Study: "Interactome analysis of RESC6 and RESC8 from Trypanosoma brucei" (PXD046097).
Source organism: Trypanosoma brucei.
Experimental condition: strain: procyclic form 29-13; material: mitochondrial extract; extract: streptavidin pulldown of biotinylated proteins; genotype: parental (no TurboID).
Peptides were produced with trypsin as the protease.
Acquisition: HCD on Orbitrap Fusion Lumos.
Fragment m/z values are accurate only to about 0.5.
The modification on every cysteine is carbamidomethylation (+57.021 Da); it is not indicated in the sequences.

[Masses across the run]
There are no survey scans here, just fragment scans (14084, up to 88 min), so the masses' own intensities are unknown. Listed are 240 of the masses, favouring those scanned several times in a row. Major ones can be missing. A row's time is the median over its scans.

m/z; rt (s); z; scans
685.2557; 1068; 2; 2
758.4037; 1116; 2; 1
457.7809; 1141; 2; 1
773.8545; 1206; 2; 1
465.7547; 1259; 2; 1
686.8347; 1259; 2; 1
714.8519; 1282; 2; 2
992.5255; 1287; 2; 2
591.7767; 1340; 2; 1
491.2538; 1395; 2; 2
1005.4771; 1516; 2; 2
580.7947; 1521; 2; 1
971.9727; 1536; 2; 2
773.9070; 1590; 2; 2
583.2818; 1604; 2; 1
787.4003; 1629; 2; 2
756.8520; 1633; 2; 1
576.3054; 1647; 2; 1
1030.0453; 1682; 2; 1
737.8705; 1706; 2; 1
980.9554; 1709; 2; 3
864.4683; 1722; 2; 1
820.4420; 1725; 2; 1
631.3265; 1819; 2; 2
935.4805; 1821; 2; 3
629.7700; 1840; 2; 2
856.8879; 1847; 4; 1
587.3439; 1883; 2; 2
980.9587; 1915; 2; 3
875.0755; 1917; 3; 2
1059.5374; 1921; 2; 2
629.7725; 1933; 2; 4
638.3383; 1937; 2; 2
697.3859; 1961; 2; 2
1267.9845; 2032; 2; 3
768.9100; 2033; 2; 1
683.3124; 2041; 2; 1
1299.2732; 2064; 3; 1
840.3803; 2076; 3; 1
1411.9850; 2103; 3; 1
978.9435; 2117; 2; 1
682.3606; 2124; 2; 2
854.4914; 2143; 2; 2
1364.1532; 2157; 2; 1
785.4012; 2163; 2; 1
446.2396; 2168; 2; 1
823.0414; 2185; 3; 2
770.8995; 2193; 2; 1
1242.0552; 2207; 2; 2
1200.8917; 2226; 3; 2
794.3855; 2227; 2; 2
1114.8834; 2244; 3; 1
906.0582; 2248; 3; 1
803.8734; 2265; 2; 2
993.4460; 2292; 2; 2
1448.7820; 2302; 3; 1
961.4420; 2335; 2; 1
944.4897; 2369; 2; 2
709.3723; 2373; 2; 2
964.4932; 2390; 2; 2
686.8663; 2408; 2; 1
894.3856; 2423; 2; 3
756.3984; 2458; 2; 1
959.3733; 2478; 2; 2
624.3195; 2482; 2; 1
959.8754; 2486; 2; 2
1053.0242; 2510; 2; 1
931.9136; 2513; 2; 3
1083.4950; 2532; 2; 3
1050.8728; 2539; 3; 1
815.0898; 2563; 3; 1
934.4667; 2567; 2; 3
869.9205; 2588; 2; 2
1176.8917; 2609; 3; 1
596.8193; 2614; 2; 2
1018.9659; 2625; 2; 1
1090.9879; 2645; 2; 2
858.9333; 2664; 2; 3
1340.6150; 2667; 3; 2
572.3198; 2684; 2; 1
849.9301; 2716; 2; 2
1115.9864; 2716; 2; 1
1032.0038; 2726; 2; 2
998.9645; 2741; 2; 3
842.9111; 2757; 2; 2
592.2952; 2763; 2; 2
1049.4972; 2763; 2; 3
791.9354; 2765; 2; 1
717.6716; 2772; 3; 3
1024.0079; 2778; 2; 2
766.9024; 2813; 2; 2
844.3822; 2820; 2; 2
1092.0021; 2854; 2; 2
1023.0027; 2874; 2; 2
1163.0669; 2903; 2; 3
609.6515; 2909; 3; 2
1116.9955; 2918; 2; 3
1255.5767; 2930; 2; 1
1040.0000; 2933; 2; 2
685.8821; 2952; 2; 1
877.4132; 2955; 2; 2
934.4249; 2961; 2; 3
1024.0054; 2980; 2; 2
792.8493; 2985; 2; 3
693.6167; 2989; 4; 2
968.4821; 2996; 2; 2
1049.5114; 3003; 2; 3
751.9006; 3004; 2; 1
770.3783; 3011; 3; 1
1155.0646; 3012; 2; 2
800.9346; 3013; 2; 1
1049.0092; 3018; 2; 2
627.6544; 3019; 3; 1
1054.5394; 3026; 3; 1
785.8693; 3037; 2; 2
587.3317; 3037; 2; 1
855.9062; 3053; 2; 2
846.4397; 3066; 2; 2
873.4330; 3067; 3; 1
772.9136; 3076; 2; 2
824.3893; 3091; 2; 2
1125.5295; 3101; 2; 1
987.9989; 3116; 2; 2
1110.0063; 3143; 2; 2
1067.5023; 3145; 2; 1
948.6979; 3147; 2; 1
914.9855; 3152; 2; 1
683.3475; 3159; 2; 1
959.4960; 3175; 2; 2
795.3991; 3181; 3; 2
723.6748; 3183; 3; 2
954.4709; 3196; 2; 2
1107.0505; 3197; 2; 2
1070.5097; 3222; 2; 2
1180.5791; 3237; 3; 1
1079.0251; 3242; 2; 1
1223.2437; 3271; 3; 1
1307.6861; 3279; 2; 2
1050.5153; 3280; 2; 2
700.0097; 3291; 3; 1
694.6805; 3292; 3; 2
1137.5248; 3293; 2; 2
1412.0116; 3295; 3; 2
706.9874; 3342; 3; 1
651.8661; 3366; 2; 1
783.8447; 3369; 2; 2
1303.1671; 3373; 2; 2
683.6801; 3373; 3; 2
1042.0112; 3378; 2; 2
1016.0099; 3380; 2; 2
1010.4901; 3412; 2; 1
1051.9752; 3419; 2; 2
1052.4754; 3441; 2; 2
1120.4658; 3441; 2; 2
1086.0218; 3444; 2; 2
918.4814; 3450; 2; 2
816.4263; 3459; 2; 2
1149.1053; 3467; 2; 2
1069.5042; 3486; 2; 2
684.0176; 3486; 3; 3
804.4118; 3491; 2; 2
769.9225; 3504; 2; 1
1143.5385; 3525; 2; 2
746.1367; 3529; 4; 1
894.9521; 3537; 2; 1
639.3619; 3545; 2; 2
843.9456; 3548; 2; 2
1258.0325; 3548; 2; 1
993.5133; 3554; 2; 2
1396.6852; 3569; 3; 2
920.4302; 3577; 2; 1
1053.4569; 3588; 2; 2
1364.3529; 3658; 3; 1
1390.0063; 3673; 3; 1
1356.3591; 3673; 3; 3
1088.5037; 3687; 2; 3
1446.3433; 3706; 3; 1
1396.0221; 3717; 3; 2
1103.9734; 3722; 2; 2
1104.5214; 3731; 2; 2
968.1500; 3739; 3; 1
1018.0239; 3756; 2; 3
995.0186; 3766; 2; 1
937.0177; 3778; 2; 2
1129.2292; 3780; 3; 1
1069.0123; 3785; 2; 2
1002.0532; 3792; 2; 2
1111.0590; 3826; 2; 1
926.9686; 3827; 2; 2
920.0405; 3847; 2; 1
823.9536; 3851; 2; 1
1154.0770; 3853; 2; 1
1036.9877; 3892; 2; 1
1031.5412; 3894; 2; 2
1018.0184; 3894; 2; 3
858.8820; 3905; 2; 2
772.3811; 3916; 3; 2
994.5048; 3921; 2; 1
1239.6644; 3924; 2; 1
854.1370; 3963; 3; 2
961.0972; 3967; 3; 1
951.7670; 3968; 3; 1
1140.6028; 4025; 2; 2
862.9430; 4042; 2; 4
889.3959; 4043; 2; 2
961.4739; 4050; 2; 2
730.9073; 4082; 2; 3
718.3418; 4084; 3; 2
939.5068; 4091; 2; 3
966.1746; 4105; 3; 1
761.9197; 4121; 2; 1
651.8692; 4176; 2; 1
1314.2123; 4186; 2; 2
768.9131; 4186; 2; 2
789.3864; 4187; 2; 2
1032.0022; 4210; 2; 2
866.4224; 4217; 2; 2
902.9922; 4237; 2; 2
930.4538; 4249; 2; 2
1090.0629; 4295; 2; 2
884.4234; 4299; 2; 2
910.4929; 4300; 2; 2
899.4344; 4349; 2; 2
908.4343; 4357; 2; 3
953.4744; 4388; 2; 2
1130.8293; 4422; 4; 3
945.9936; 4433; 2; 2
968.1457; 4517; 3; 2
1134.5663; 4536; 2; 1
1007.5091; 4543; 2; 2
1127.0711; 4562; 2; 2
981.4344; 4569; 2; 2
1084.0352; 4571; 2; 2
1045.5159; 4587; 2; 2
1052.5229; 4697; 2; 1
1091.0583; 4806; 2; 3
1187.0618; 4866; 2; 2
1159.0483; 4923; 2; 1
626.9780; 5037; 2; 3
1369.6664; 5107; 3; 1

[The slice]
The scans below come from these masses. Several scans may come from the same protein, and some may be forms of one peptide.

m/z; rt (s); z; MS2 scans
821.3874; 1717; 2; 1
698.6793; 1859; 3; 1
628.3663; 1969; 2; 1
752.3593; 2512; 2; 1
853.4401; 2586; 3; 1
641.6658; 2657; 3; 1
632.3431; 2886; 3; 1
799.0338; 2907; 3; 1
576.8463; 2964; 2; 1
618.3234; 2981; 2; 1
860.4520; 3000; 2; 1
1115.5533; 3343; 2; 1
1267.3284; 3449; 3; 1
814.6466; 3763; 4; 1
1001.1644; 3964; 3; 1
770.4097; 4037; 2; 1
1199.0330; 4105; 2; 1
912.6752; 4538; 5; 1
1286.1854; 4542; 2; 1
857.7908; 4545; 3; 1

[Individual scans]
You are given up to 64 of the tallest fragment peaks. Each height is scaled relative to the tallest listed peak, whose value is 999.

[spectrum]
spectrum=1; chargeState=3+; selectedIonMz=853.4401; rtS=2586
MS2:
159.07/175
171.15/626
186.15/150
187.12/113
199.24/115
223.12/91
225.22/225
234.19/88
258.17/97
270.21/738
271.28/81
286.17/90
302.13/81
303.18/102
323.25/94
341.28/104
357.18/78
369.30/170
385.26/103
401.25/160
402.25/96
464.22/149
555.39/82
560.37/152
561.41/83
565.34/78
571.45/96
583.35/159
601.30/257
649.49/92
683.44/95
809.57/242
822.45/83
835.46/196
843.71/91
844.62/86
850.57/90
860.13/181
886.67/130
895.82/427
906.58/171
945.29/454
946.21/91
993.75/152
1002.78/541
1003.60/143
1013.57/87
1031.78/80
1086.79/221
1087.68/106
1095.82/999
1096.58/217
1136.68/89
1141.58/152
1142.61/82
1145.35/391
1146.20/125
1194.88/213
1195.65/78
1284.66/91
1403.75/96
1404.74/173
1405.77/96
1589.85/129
Peptide candidates:
1. AVVVWDVATGRPLCGAPAHHTESK (prob. 0.99)
Source protein: Cilia- and flagella-associated protein 52 (Tb11.02.5550, Q384Q0)
Fragment ions: 234.19 y2, 464.22 y4, 601.30 y5, 906.58 y8, 1404.74 y13, 860.13 y16^2+, 895.82 y17^2+, 945.29 y18^2+, 1002.78 y19^2+, 1095.82 y20^2+, 1145.35 y21^2+, 1194.88 y22^2+, 171.15 b2, 270.21 b3, 369.30 b4, 555.39 b5, 583.35 y5-H2O, 886.67 y17-H2O^2+, 822.45 b8-H2O, 1136.68 b11-H2O, 341.28 a4, 809.57 y15^2+ or y7, 159.07 immonium W, 1405.77 y13 13C

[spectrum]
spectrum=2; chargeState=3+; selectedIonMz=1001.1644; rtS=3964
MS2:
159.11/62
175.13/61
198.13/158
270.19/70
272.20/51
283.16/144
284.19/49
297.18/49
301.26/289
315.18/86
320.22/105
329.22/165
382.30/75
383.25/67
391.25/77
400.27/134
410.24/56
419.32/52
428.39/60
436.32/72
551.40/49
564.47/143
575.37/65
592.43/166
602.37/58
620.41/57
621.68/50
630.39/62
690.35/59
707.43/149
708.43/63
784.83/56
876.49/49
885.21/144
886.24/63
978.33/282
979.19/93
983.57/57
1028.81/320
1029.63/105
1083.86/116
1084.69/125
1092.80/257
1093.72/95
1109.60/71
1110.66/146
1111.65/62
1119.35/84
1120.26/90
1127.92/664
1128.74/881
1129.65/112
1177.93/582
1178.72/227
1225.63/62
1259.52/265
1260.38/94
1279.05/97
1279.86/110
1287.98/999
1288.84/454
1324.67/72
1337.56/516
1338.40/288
Peptide candidates:
1. GTGIVGYVAQTGETVNIVDAYADDRFNR (prob. 0.99)
Source protein: Phosphodiesterase (Tb09.160.3590, Q38F46)
Fragment ions: 175.13 y1, 436.32 y3, 592.43 y4, 707.43 y5, 564.47 y9^2+, 885.21 y15^2+, 978.33 y17^2+, 1028.81 y18^2+, 1092.80 y19^2+, 1177.93 y21^2+, 1259.52 y22^2+, 1287.98 y23^2+, 1337.56 y24^2+, 159.11 b2, 329.22 b4, 428.39 b5, 272.20 y2-NH3, 419.32 y3-NH3, 575.37 y4-NH3, 690.35 y5-NH3, 1109.60 y9-H2O, 1110.66 y9-NH3, 1225.63 y10-NH3, 1324.67 y11-NH3, 1083.86 y19-H2O^2+, 1119.35 y20-H2O^2+, 198.13 b3-H2O, 630.39 b7-H2O, 301.26 a4, 400.27 a5, 620.41 a7, 1127.92 y20^2+ or y9, 1111.65 y9-NH3 13C

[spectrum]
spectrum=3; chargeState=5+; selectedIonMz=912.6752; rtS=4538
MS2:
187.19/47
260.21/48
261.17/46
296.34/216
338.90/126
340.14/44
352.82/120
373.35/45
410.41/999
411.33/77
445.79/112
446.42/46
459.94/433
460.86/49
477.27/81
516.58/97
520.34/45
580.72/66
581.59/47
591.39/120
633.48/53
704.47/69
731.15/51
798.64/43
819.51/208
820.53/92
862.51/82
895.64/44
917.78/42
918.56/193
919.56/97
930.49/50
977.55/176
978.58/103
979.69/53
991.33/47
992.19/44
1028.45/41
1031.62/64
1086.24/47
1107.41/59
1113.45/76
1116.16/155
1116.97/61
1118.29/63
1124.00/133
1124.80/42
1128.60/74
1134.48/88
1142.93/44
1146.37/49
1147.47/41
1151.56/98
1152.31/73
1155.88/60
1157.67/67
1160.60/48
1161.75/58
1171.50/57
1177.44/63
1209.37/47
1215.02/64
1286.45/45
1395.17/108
Peptide candidates: unassigned

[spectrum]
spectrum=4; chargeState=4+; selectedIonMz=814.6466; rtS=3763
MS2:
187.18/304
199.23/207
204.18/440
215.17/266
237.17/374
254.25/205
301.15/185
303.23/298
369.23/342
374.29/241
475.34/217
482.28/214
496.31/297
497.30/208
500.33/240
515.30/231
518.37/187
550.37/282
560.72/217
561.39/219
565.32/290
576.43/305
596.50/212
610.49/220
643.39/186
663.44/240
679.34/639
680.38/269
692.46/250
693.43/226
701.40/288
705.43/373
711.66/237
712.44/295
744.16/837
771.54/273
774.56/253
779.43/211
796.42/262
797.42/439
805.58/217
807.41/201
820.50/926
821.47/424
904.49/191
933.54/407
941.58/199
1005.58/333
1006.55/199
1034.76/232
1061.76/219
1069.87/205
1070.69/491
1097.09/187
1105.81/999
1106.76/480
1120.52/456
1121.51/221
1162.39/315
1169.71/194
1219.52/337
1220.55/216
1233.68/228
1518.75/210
Peptide candidates:
1. TYYHNPNDDVLADPVHDTAALIDETTAVGK (prob. 0.99)
Source protein: Phosphodiesterase (Tb09.160.3590, Q38F46)
Fragment ions: 204.18 y2, 303.23 y3, 374.29 y4, 475.34 y5, 576.43 y6, 705.43 y7, 820.50 y8, 933.54 y9, 771.54 y15^2+, 565.32 b4, 679.34 b5, 1005.58 b8, 1120.52 b9, 560.72 b9^2+, 1219.52 b10, 610.49 b10^2+, 1518.75 b13, 1034.76 b18^2+, 1069.87 b19^2+, 1105.81 b20^2+, 1162.39 b21^2+, 237.17 a2, 680.38 b5 13C, 821.47 y8 13C, 1006.55 b8 13C, 1121.51 b9 13C, 1220.55 b10 13C

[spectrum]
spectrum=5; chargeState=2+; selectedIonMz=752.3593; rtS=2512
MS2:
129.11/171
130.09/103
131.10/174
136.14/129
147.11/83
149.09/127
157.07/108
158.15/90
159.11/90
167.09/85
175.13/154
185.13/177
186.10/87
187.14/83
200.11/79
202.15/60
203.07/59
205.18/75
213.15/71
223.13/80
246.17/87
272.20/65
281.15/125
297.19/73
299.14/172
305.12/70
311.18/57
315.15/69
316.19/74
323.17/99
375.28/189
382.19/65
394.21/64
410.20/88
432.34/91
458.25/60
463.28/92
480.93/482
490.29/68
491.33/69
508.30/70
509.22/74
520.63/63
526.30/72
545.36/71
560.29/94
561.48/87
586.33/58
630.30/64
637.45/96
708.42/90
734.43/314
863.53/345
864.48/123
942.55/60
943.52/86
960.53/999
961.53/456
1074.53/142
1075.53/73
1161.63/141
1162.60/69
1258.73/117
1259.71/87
Peptide candidates:
1. SGTPSNPPEFDSLR (prob. 0.99)
Source protein: Hypothetical predicted multi-pass transmembrane protein (Tb08.11J15.871, Q57YK2)
Fragment ions: 175.13 y1, 375.28 y3, 490.29 y4, 637.45 y5, 863.53 y7, 432.34 y7^2+, 960.53 y8, 480.93 y8^2+, 1074.53 y9, 1161.63 y10, 1258.73 y11, 246.17 b3, 157.07 y1-H2O, 942.55 y8-H2O, 943.52 y8-NH3, 526.30 b6-H2O, 315.15 a4, 864.48 y7 13C, 961.53 y8 13C, 1075.53 y9 13C, 1162.60 y10 13C, 1259.71 y11 13C

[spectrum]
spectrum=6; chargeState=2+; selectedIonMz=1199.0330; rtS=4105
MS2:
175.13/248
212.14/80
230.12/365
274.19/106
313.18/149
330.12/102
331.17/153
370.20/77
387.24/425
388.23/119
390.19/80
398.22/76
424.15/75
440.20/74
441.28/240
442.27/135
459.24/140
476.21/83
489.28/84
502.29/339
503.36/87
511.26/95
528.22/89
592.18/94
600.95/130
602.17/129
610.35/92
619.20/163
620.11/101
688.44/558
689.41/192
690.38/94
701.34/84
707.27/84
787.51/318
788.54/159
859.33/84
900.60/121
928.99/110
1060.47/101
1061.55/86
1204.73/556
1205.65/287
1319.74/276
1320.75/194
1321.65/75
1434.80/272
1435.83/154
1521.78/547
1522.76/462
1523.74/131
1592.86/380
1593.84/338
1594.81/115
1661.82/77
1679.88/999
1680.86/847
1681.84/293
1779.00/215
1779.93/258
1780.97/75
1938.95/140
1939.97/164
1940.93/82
Peptide candidates:
1. DNTQCVSASDDGSCIVWDLVR (prob. 0.99)
Source protein: Cilia- and flagella-associated protein 52 (Tb11.02.5550, Q384Q0)
Fragment ions: 175.13 y1, 274.19 y2, 387.24 y3, 502.29 y4, 688.44 y5, 787.51 y6, 900.60 y7, 1204.73 y10, 1319.74 y11, 1434.80 y12, 1521.78 y13, 1592.86 y14, 1679.88 y15, 1779.00 y16, 1938.95 y17, 230.12 b2, 331.17 b3, 459.24 b4, 619.20 b5, 370.20 y3-NH3, 1661.82 y15-H2O, 212.14 b2-H2O, 313.18 b3-H2O, 441.28 b4-H2O, 701.34 b6-NH3, 859.33 b8-NH3, 1060.47 b10-H2O or y8, 388.23 y3 13C, 503.36 y4 13C, 689.41 y5 13C, 788.54 y6 13C, 1205.65 y10 13C, 1320.75 y11 13C, 1435.83 y12 13C, 1522.76 y13 13C, 1593.84 y14 13C, 1680.86 y15 13C, 1779.93 y16 13C, 1939.97 y17 13C

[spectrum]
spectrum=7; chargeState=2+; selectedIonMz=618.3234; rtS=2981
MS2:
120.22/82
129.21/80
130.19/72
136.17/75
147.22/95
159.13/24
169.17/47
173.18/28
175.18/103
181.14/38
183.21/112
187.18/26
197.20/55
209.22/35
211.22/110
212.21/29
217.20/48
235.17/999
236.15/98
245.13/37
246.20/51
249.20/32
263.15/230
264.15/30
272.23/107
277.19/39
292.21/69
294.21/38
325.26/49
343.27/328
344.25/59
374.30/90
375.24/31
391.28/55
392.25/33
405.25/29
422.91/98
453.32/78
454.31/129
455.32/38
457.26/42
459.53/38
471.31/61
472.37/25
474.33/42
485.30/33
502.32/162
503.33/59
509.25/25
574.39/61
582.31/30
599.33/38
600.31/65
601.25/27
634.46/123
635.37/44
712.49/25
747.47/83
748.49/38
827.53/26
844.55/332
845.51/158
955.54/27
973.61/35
Peptide candidates:
1. DFEPLYQPVK (prob. 0.99)
Source protein: Cytochrome C oxidase subunit VI, putative (Tb10.100.0160, Q38CL0)
Fragment ions: 147.22 y1, 246.20 y2, 343.27 y3, 634.46 y5, 747.47 y6, 844.55 y7, 422.91 y7^2+, 973.61 y8, 263.15 b2, 129.21 y1-H2O, 325.26 y3-H2O, 453.32 y4-H2O, 454.31 y4-NH3, 827.53 y7-NH3, 955.54 y8-H2O, 245.13 b2-H2O, 235.17 a2, 374.30 y6^2+ or b3-H2O, 120.22 immonium F, 136.17 immonium Y, 455.32 y4-NH3 13C, 635.37 y5 13C, 748.49 y6 13C, 845.51 y7 13C

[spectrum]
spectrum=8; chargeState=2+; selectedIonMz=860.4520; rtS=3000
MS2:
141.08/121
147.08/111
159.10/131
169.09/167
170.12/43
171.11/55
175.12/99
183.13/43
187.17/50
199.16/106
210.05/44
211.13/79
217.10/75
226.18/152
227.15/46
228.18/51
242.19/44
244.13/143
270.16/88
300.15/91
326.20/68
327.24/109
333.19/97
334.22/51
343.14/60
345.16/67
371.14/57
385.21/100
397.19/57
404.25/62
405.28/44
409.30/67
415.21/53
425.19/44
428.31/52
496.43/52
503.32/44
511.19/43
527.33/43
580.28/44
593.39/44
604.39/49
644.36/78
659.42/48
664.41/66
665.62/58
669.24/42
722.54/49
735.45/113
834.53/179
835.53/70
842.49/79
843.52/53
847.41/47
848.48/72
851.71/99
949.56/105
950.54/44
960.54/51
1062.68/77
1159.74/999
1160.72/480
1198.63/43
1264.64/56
Peptide candidates:
1. ESTDKPLDVAAAIAYR (prob. 0.85)
2. something else (prob. 0.15)
Fragment ions: 175.12 y1, 409.30 y3, 593.39 y5, 664.41 y6, 735.45 y7, 834.53 y8, 949.56 y9, 1062.68 y10, 1159.74 y11, 644.36 y12^2+, 217.10 b2, 1198.63 b12, 199.16 b2-H2O, 300.15 b3-H2O, 415.21 b4-H2O, 851.71 p-H2O^2+, 835.53 y8 13C, 950.54 y9 13C, 1160.72 y11 13C

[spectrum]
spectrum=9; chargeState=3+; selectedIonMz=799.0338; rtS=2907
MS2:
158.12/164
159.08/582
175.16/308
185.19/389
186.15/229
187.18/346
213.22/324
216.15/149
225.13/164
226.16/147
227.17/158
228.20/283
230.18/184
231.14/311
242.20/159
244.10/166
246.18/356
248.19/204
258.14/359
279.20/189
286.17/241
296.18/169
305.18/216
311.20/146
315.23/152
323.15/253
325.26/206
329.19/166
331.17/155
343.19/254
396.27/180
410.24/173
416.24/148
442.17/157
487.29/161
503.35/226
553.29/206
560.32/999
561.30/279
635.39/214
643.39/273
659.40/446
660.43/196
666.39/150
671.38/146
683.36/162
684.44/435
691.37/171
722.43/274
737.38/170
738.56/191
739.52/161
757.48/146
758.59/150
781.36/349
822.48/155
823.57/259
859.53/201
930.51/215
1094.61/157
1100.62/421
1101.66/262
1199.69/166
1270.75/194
Peptide candidates:
1. VWGYDEGSCAAVGLAHSCNITK (prob. 0.99)
Source protein: Cilia- and flagella-associated protein 52 (Tb11.02.5550, Q384Q0)
Fragment ions: 248.19 y2, 635.39 y5, 722.43 y6, 859.53 y7, 930.51 y8, 1100.62 y10, 1199.69 y11, 1270.75 y12, 671.38 y13^2+, 823.57 y16^2+, 286.17 b2, 343.19 b3, 230.18 y2-H2O, 231.14 y2-NH3, 325.26 b3-H2O, 258.14 a2, 315.23 a3, 159.08 immonium W, 1101.66 y10 13C

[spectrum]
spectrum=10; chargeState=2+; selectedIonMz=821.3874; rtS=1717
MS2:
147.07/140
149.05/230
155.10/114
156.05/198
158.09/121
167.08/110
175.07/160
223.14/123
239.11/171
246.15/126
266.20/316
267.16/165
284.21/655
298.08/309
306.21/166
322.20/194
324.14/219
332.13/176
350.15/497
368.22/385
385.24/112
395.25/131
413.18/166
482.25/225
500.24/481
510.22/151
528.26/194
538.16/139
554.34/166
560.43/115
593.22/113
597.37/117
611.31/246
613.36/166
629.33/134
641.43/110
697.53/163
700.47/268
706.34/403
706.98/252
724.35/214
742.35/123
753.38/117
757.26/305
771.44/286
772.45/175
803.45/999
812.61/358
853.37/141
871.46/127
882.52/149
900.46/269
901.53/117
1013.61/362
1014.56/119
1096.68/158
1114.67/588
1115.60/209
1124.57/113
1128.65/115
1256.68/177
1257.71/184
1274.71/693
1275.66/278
Peptide candidates:
1. ETHCTLEASLSEHK (prob. 0.99)
Source protein: Cilia- and flagella-associated protein 52 (Tb11.02.5550, Q384Q0)
Fragment ions: 147.07 y1, 284.21 y2, 413.18 y3, 500.24 y4, 613.36 y5, 700.47 y6, 771.44 y7, 900.46 y8, 1013.61 y9, 1114.67 y10, 1274.71 y11, 706.34 y12^2+, 757.26 y13^2+, 368.22 b3, 528.26 b4, 629.33 b5, 742.35 b6, 871.46 b7, 266.20 y2-H2O, 395.25 y3-H2O, 482.25 y4-H2O, 882.52 y8-H2O, 1256.68 y11-H2O, 350.15 b3-H2O, 510.22 b4-H2O, 611.31 b5-H2O, 724.35 b6-H2O, 853.37 b7-H2O, 1124.57 b10-H2O, 812.61 p-H2O^2+, 772.45 y7 13C, 901.53 y8 13C, 1014.56 y9 13C, 1115.60 y10 13C, 1275.66 y11 13C

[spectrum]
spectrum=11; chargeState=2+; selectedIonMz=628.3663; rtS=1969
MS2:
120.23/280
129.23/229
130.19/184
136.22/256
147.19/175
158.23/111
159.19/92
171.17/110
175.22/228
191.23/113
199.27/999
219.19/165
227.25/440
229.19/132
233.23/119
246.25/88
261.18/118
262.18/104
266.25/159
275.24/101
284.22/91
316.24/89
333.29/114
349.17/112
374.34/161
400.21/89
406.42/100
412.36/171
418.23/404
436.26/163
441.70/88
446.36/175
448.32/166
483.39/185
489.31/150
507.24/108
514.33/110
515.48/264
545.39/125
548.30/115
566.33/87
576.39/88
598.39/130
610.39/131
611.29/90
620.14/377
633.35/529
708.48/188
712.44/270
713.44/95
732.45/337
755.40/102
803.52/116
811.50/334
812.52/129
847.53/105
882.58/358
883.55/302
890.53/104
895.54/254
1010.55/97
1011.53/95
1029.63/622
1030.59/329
Peptide candidates:
1. LIFAVNDAHKK (prob. 0.99)
Source protein: Cilia- and flagella-associated protein 52 (Tb11.02.5550, Q384Q0)
Fragment ions: 147.19 y1, 275.24 y2, 412.36 y3, 483.39 y4, 598.39 y5, 712.44 y6, 811.50 y7, 406.42 y7^2+, 882.58 y8, 1029.63 y9, 515.48 y9^2+, 227.25 b2, 374.34 b3, 755.40 b7-H2O, 199.27 a2, 120.23 immonium F, 713.44 y6 13C, 812.52 y7 13C, 1030.59 y9 13C

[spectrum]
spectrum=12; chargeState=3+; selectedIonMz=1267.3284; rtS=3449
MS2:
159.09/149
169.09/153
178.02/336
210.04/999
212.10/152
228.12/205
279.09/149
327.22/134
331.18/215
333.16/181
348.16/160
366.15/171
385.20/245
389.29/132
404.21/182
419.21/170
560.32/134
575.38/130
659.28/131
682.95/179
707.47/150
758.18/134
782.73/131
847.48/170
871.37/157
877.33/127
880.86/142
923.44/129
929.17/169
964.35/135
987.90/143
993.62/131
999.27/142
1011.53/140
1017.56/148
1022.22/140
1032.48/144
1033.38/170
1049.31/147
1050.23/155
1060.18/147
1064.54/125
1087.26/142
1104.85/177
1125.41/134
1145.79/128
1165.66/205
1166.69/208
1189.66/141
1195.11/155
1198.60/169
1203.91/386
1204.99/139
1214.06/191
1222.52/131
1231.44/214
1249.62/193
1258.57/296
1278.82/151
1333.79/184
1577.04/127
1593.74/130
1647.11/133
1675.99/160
Peptide candidates: none found

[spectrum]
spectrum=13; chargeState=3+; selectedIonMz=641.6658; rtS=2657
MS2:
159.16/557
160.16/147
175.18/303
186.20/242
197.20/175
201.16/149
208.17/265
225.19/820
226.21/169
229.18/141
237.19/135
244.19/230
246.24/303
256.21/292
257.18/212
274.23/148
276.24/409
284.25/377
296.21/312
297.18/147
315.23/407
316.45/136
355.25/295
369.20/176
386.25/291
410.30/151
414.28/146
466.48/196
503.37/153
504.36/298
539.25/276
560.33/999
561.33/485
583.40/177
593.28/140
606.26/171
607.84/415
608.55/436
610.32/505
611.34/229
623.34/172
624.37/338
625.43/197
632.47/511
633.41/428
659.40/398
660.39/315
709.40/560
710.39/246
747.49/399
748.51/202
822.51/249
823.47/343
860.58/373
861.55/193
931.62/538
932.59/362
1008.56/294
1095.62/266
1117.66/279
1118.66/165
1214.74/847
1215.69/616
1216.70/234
Peptide candidates:
1. SHANEAVPWALDKVETR (prob. 0.99)
Source protein: Dynein heavy chain, putative (Tb03.27F10.490, Q57WX6)
Fragment ions: 175.18 y1, 276.24 y2, 504.36 y4, 632.47 y5, 747.49 y6, 860.58 y7, 931.62 y8, 466.48 y8^2+, 1117.66 y9, 1214.74 y10, 607.84 y10^2+, 225.19 b2, 296.21 b3, 410.30 b4, 539.25 b5, 610.32 b6, 709.40 b7, 355.25 b7^2+, 593.28 b6-NH3, 197.20 a2, 159.16 immonium W, 611.34 b6 13C, 748.51 y6 13C, 861.55 y7 13C, 932.59 y8 13C, 1118.66 y9 13C, 1215.69 y10 13C

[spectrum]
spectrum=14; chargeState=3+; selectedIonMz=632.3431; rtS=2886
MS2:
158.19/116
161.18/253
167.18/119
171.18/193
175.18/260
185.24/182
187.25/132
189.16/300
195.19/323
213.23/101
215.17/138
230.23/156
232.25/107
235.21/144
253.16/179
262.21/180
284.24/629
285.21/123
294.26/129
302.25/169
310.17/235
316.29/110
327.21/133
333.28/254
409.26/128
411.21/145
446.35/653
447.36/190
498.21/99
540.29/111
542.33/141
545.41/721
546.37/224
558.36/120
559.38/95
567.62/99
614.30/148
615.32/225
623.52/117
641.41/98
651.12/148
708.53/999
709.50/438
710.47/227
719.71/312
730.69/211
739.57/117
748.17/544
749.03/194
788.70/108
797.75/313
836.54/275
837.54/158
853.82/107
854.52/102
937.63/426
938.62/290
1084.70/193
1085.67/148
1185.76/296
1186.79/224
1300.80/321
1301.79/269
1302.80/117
Peptide candidates: unassigned

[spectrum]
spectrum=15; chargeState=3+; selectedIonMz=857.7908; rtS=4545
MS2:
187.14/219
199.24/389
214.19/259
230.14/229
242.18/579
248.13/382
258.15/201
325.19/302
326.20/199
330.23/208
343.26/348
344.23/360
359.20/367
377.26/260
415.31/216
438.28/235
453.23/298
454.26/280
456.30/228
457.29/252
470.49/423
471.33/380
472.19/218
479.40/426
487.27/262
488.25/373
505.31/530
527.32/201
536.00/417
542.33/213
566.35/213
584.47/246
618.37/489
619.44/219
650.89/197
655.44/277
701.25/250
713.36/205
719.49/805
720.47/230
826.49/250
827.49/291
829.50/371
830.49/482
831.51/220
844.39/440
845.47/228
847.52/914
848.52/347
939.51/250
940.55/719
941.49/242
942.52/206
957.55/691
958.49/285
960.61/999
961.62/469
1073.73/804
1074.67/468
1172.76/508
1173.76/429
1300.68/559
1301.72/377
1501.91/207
Peptide candidates:
1. QLSESQGNLIDDVVLIQTLQETK (prob. 0.99)
Source protein: Dynein heavy chain, putative (Tb03.27F10.490, Q57WX6)
Fragment ions: 248.13 y2, 377.26 y3, 505.31 y4, 618.37 y5, 719.49 y6, 847.52 y7, 960.61 y8, 1073.73 y9, 1172.76 y10, 1501.91 y13, 242.18 b2, 844.39 b8, 957.55 b9, 1300.68 b12, 650.89 b12^2+, 487.27 y4-H2O, 527.32 b5-H2O, 655.44 b6-H2O, 713.36 b7-NH3, 826.49 b8-H2O, 827.49 b8-NH3, 939.51 b9-H2O, 584.47 b11-H2O^2+, 214.19 a2, 619.44 y5 13C, 720.47 y6 13C, 845.47 b8 13C, 848.52 y7 13C, 958.49 b9 13C, 961.62 y8 13C, 1074.67 y9 13C, 1173.76 y10 13C, 1301.72 b12 13C

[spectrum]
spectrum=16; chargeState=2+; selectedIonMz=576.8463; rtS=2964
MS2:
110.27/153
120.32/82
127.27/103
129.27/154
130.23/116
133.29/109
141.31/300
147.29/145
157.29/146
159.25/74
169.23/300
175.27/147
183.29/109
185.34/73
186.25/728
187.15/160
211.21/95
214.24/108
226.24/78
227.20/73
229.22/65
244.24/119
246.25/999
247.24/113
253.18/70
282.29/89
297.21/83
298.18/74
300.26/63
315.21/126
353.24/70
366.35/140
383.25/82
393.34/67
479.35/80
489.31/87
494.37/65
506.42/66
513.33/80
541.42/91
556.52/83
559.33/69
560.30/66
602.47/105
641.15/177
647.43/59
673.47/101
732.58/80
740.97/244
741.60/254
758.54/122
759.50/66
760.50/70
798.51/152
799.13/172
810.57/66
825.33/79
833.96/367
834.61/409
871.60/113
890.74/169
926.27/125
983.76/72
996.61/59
Peptide candidates:
1. APILHDIFVK (prob. 0.99)
Source protein: Cytochrome C oxidase subunit VI, putative (Tb10.100.0160, Q38CL0)
Fragment ions: 147.29 y1, 246.25 y2, 393.34 y3, 506.42 y4, 758.54 y6, 871.60 y7, 541.42 y9^2+, 169.23 b2, 282.29 b3, 647.43 b6, 760.50 b7, 129.27 y1-H2O, 229.22 y2-NH3, 489.31 y4-NH3, 141.31 a2, 110.27 immonium H, 120.32 immonium F, 759.50 y6 13C

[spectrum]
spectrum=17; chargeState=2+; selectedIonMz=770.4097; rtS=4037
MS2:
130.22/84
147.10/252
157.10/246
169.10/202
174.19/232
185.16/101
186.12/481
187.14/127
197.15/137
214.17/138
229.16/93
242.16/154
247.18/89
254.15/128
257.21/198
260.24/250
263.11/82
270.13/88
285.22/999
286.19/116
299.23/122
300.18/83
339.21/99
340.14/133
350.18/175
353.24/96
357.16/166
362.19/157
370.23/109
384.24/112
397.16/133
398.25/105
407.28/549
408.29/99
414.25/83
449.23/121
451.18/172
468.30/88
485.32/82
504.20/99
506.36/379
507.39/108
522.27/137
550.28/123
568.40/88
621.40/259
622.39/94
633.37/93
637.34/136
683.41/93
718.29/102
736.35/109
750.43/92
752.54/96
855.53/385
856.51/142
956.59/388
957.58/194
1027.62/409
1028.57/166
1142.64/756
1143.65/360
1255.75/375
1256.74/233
Peptide candidates:
1. VGQLDATSFDVFLK (prob. 0.99)
Source protein: Dynein heavy chain, putative (Tb03.27F10.490, Q57WX6)
Fragment ions: 147.10 y1, 260.24 y2, 407.28 y3, 506.36 y4, 621.40 y5, 855.53 y7, 956.59 y8, 1027.62 y9, 1142.64 y10, 1255.75 y11, 157.10 b2, 285.22 b3, 398.25 b4, 242.16 y2-H2O, 750.43 y6-H2O, 257.21 a3, 370.23 a4, 485.32 a5, 408.29 y3 13C, 507.39 y4 13C, 622.39 y5 13C, 856.51 y7 13C, 957.58 y8 13C, 1028.57 y9 13C, 1143.65 y10 13C, 1256.74 y11 13C

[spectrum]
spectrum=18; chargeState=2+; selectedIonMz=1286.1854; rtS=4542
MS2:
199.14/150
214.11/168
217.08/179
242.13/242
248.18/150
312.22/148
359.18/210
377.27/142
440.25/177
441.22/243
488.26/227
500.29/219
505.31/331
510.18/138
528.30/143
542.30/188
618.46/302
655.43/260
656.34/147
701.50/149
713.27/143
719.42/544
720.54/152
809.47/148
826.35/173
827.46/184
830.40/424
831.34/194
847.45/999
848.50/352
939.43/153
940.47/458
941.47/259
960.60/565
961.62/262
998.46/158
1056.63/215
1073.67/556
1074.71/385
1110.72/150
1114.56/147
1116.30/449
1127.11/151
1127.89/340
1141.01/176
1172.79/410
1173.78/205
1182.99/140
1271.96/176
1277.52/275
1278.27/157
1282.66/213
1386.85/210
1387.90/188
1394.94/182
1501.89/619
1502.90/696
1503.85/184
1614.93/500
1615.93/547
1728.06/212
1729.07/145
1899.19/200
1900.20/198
The same neutral mass as scan 15, in a different charge state and at about the same time. The peaks in common include scan 15's y4, y5, y6, y7, y8, y9, y10 and y13.
Peptide candidates:
1. QLSESQGNLIDDVVLIQTLQETK (prob. 0.99)
Source protein: Dynein heavy chain, putative (Tb03.27F10.490, Q57WX6)
Fragment ions: 248.18 y2, 377.27 y3, 505.31 y4, 618.46 y5, 719.42 y6, 847.45 y7, 960.60 y8, 1073.67 y9, 1172.79 y10, 1271.96 y11, 1386.85 y12, 1501.89 y13, 1614.93 y14, 1728.06 y15, 1899.19 y17, 242.13 b2, 359.18 y3-H2O, 488.26 y4-NH3, 701.50 y6-H2O, 1056.63 y9-NH3, 312.22 b3-NH3, 440.25 b4-H2O, 441.22 b4-NH3, 528.30 b5-NH3, 655.43 b6-H2O, 713.27 b7-NH3, 826.35 b8-H2O, 827.46 b8-NH3, 939.43 b9-H2O, 940.47 b9-NH3, 1282.66 b12-H2O, 214.11 a2, 1277.52 p-H2O^2+, 720.54 y6 13C, 848.50 y7 13C, 941.47 b9-NH3 13C, 961.62 y8 13C, 1074.71 y9 13C, 1173.78 y10 13C, 1387.90 y12 13C, 1502.90 y13 13C, 1615.93 y14 13C, 1729.07 y15 13C, 1900.20 y17 13C

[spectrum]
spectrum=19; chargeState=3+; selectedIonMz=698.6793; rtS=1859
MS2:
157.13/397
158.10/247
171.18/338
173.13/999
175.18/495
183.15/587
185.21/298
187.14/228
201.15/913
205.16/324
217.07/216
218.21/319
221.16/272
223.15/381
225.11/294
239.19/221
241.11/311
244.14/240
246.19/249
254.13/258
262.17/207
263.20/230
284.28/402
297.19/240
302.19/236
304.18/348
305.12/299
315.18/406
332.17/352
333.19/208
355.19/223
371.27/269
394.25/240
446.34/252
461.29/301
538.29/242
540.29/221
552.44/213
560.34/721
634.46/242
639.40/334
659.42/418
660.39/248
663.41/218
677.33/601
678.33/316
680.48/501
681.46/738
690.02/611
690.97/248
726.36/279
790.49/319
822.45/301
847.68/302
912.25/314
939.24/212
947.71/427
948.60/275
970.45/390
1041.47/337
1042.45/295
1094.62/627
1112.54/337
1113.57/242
Peptide candidates:
1. VTAEVDRYNQQLSEENAK (prob. 0.90)
Source protein: Dynein heavy chain, putative (Tb03.27F10.490, Q57WX6)
Fragment ions: 218.21 y2, 332.17 y3, 461.29 y4, 677.33 y6, 790.49 y7, 847.68 y14^2+, 912.25 y15^2+, 947.71 y16^2+, 201.15 b2, 939.24 b16^2+, 183.15 b2-H2O, 254.13 b3-H2O, 173.13 a2, 244.14 a3, 678.33 y6 13C

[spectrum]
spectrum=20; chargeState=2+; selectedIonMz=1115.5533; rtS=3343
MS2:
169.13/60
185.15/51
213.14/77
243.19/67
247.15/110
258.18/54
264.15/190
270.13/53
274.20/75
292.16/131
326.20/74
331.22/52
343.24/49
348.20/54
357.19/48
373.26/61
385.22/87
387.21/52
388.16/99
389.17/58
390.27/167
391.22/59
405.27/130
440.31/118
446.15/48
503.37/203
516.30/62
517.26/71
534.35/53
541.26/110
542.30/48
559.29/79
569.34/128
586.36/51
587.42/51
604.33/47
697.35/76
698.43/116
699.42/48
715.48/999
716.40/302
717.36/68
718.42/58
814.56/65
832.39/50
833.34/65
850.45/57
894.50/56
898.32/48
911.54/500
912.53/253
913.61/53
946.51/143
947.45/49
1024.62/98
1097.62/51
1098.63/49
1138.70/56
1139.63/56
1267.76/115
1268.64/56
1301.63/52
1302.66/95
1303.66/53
Peptide candidates:
1. QYIESDNIENLPVPDINEK (prob. 0.99)
Source protein: Dynein heavy chain, putative (Tb03.27F10.490, Q57WX6)
Fragment ions: 390.27 y3, 503.37 y4, 715.48 y6, 814.56 y7, 911.54 y8, 1024.62 y9, 1138.70 y10, 1267.76 y11, 292.16 b2, 405.27 b3, 534.35 b4, 850.45 b7, 258.18 y2-H2O, 373.26 y3-NH3, 697.35 y6-H2O, 698.43 y6-NH3, 894.50 y8-NH3, 274.20 b2-H2O, 387.21 b3-H2O, 388.16 b3-NH3, 516.30 b4-H2O, 517.26 b4-NH3, 604.33 b5-NH3, 832.39 b7-H2O, 833.34 b7-NH3, 946.51 b8-NH3, 1301.63 b11-H2O, 1302.66 b11-NH3, 264.15 a2, 391.22 y3 13C, 699.42 y6-NH3 13C, 716.40 y6 13C, 912.53 y8 13C, 947.45 b8-NH3 13C, 1268.64 y11 13C, 1303.66 b11-NH3 13C

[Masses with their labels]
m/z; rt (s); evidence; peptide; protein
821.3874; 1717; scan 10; ETHCTLEASLSEHK; Cilia- and flagella-associated protein 52 (Q384Q0)
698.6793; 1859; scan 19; VTAEVDRYNQQLSEENAK; Tb03.27F10.490
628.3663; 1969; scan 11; LIFAVNDAHKK; Cilia- and flagella-associated protein 52 (Q384Q0)
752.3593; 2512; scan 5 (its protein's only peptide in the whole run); SGTPSNPPEFDSLR; Tb08.11J15.871 (rests on one peptide)
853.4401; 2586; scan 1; AVVVWDVATGRPLCGAPAHHTESK; Cilia- and flagella-associated protein 52 (Q384Q0)
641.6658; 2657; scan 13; SHANEAVPWALDKVETR; Tb03.27F10.490
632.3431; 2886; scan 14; unknown; -
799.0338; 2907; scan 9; VWGYDEGSCAAVGLAHSCNITK; Cilia- and flagella-associated protein 52 (Q384Q0)
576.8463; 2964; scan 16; APILHDIFVK; Cytochrome C oxidase subunit VI, putative (Q38CL0)
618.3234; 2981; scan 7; DFEPLYQPVK; Cytochrome C oxidase subunit VI, putative (Q38CL0)
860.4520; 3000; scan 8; ESTDKPLDVAAAIAYR; -
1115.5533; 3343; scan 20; QYIESDNIENLPVPDINEK; Tb03.27F10.490
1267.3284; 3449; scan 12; unknown; -
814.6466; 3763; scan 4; TYYHNPNDDVLADPVHDTAALIDETTAVGK; Phosphodiesterase (Q38F46)
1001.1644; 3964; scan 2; GTGIVGYVAQTGETVNIVDAYADDRFNR; Phosphodiesterase (Q38F46)
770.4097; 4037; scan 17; VGQLDATSFDVFLK; Tb03.27F10.490
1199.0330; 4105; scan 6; DNTQCVSASDDGSCIVWDLVR; Cilia- and flagella-associated protein 52 (Q384Q0)
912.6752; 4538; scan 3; unknown; -
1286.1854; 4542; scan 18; QLSESQGNLIDDVVLIQTLQETK; Tb03.27F10.490
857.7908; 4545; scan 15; QLSESQGNLIDDVVLIQTLQETK; Tb03.27F10.490

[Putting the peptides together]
- Scans 1, 6, 9, 10 and 11: 5 peptides of Cilia- and flagella-associated protein 52 (Tb11.02.5550, Q384Q0). These scans cover residues 135-158, 403-413, 453-466, 477-497 and 576-597 of its 629 residues.
- Scans 2 and 4: 2 peptides of Phosphodiesterase (Tb09.160.3590, Q38F46). These scans cover residues 119-148 and 280-307 of its 930 residues.
- Scans 7 and 16: 2 peptides of Cytochrome C oxidase subunit VI, putative (Tb10.100.0160, Q38CL0). These scans cover residues 102-111 and 141-150 of its 158 residues.
- Scans 13, 15, 17, 18, 19 and 20: 5 peptides of Dynein heavy chain, putative (Tb03.27F10.490, Q57WX6). These scans cover residues 3402-3419, 3716-3738, 3856-3869, 3920-3938 and 4488-4504 of its 4639 residues.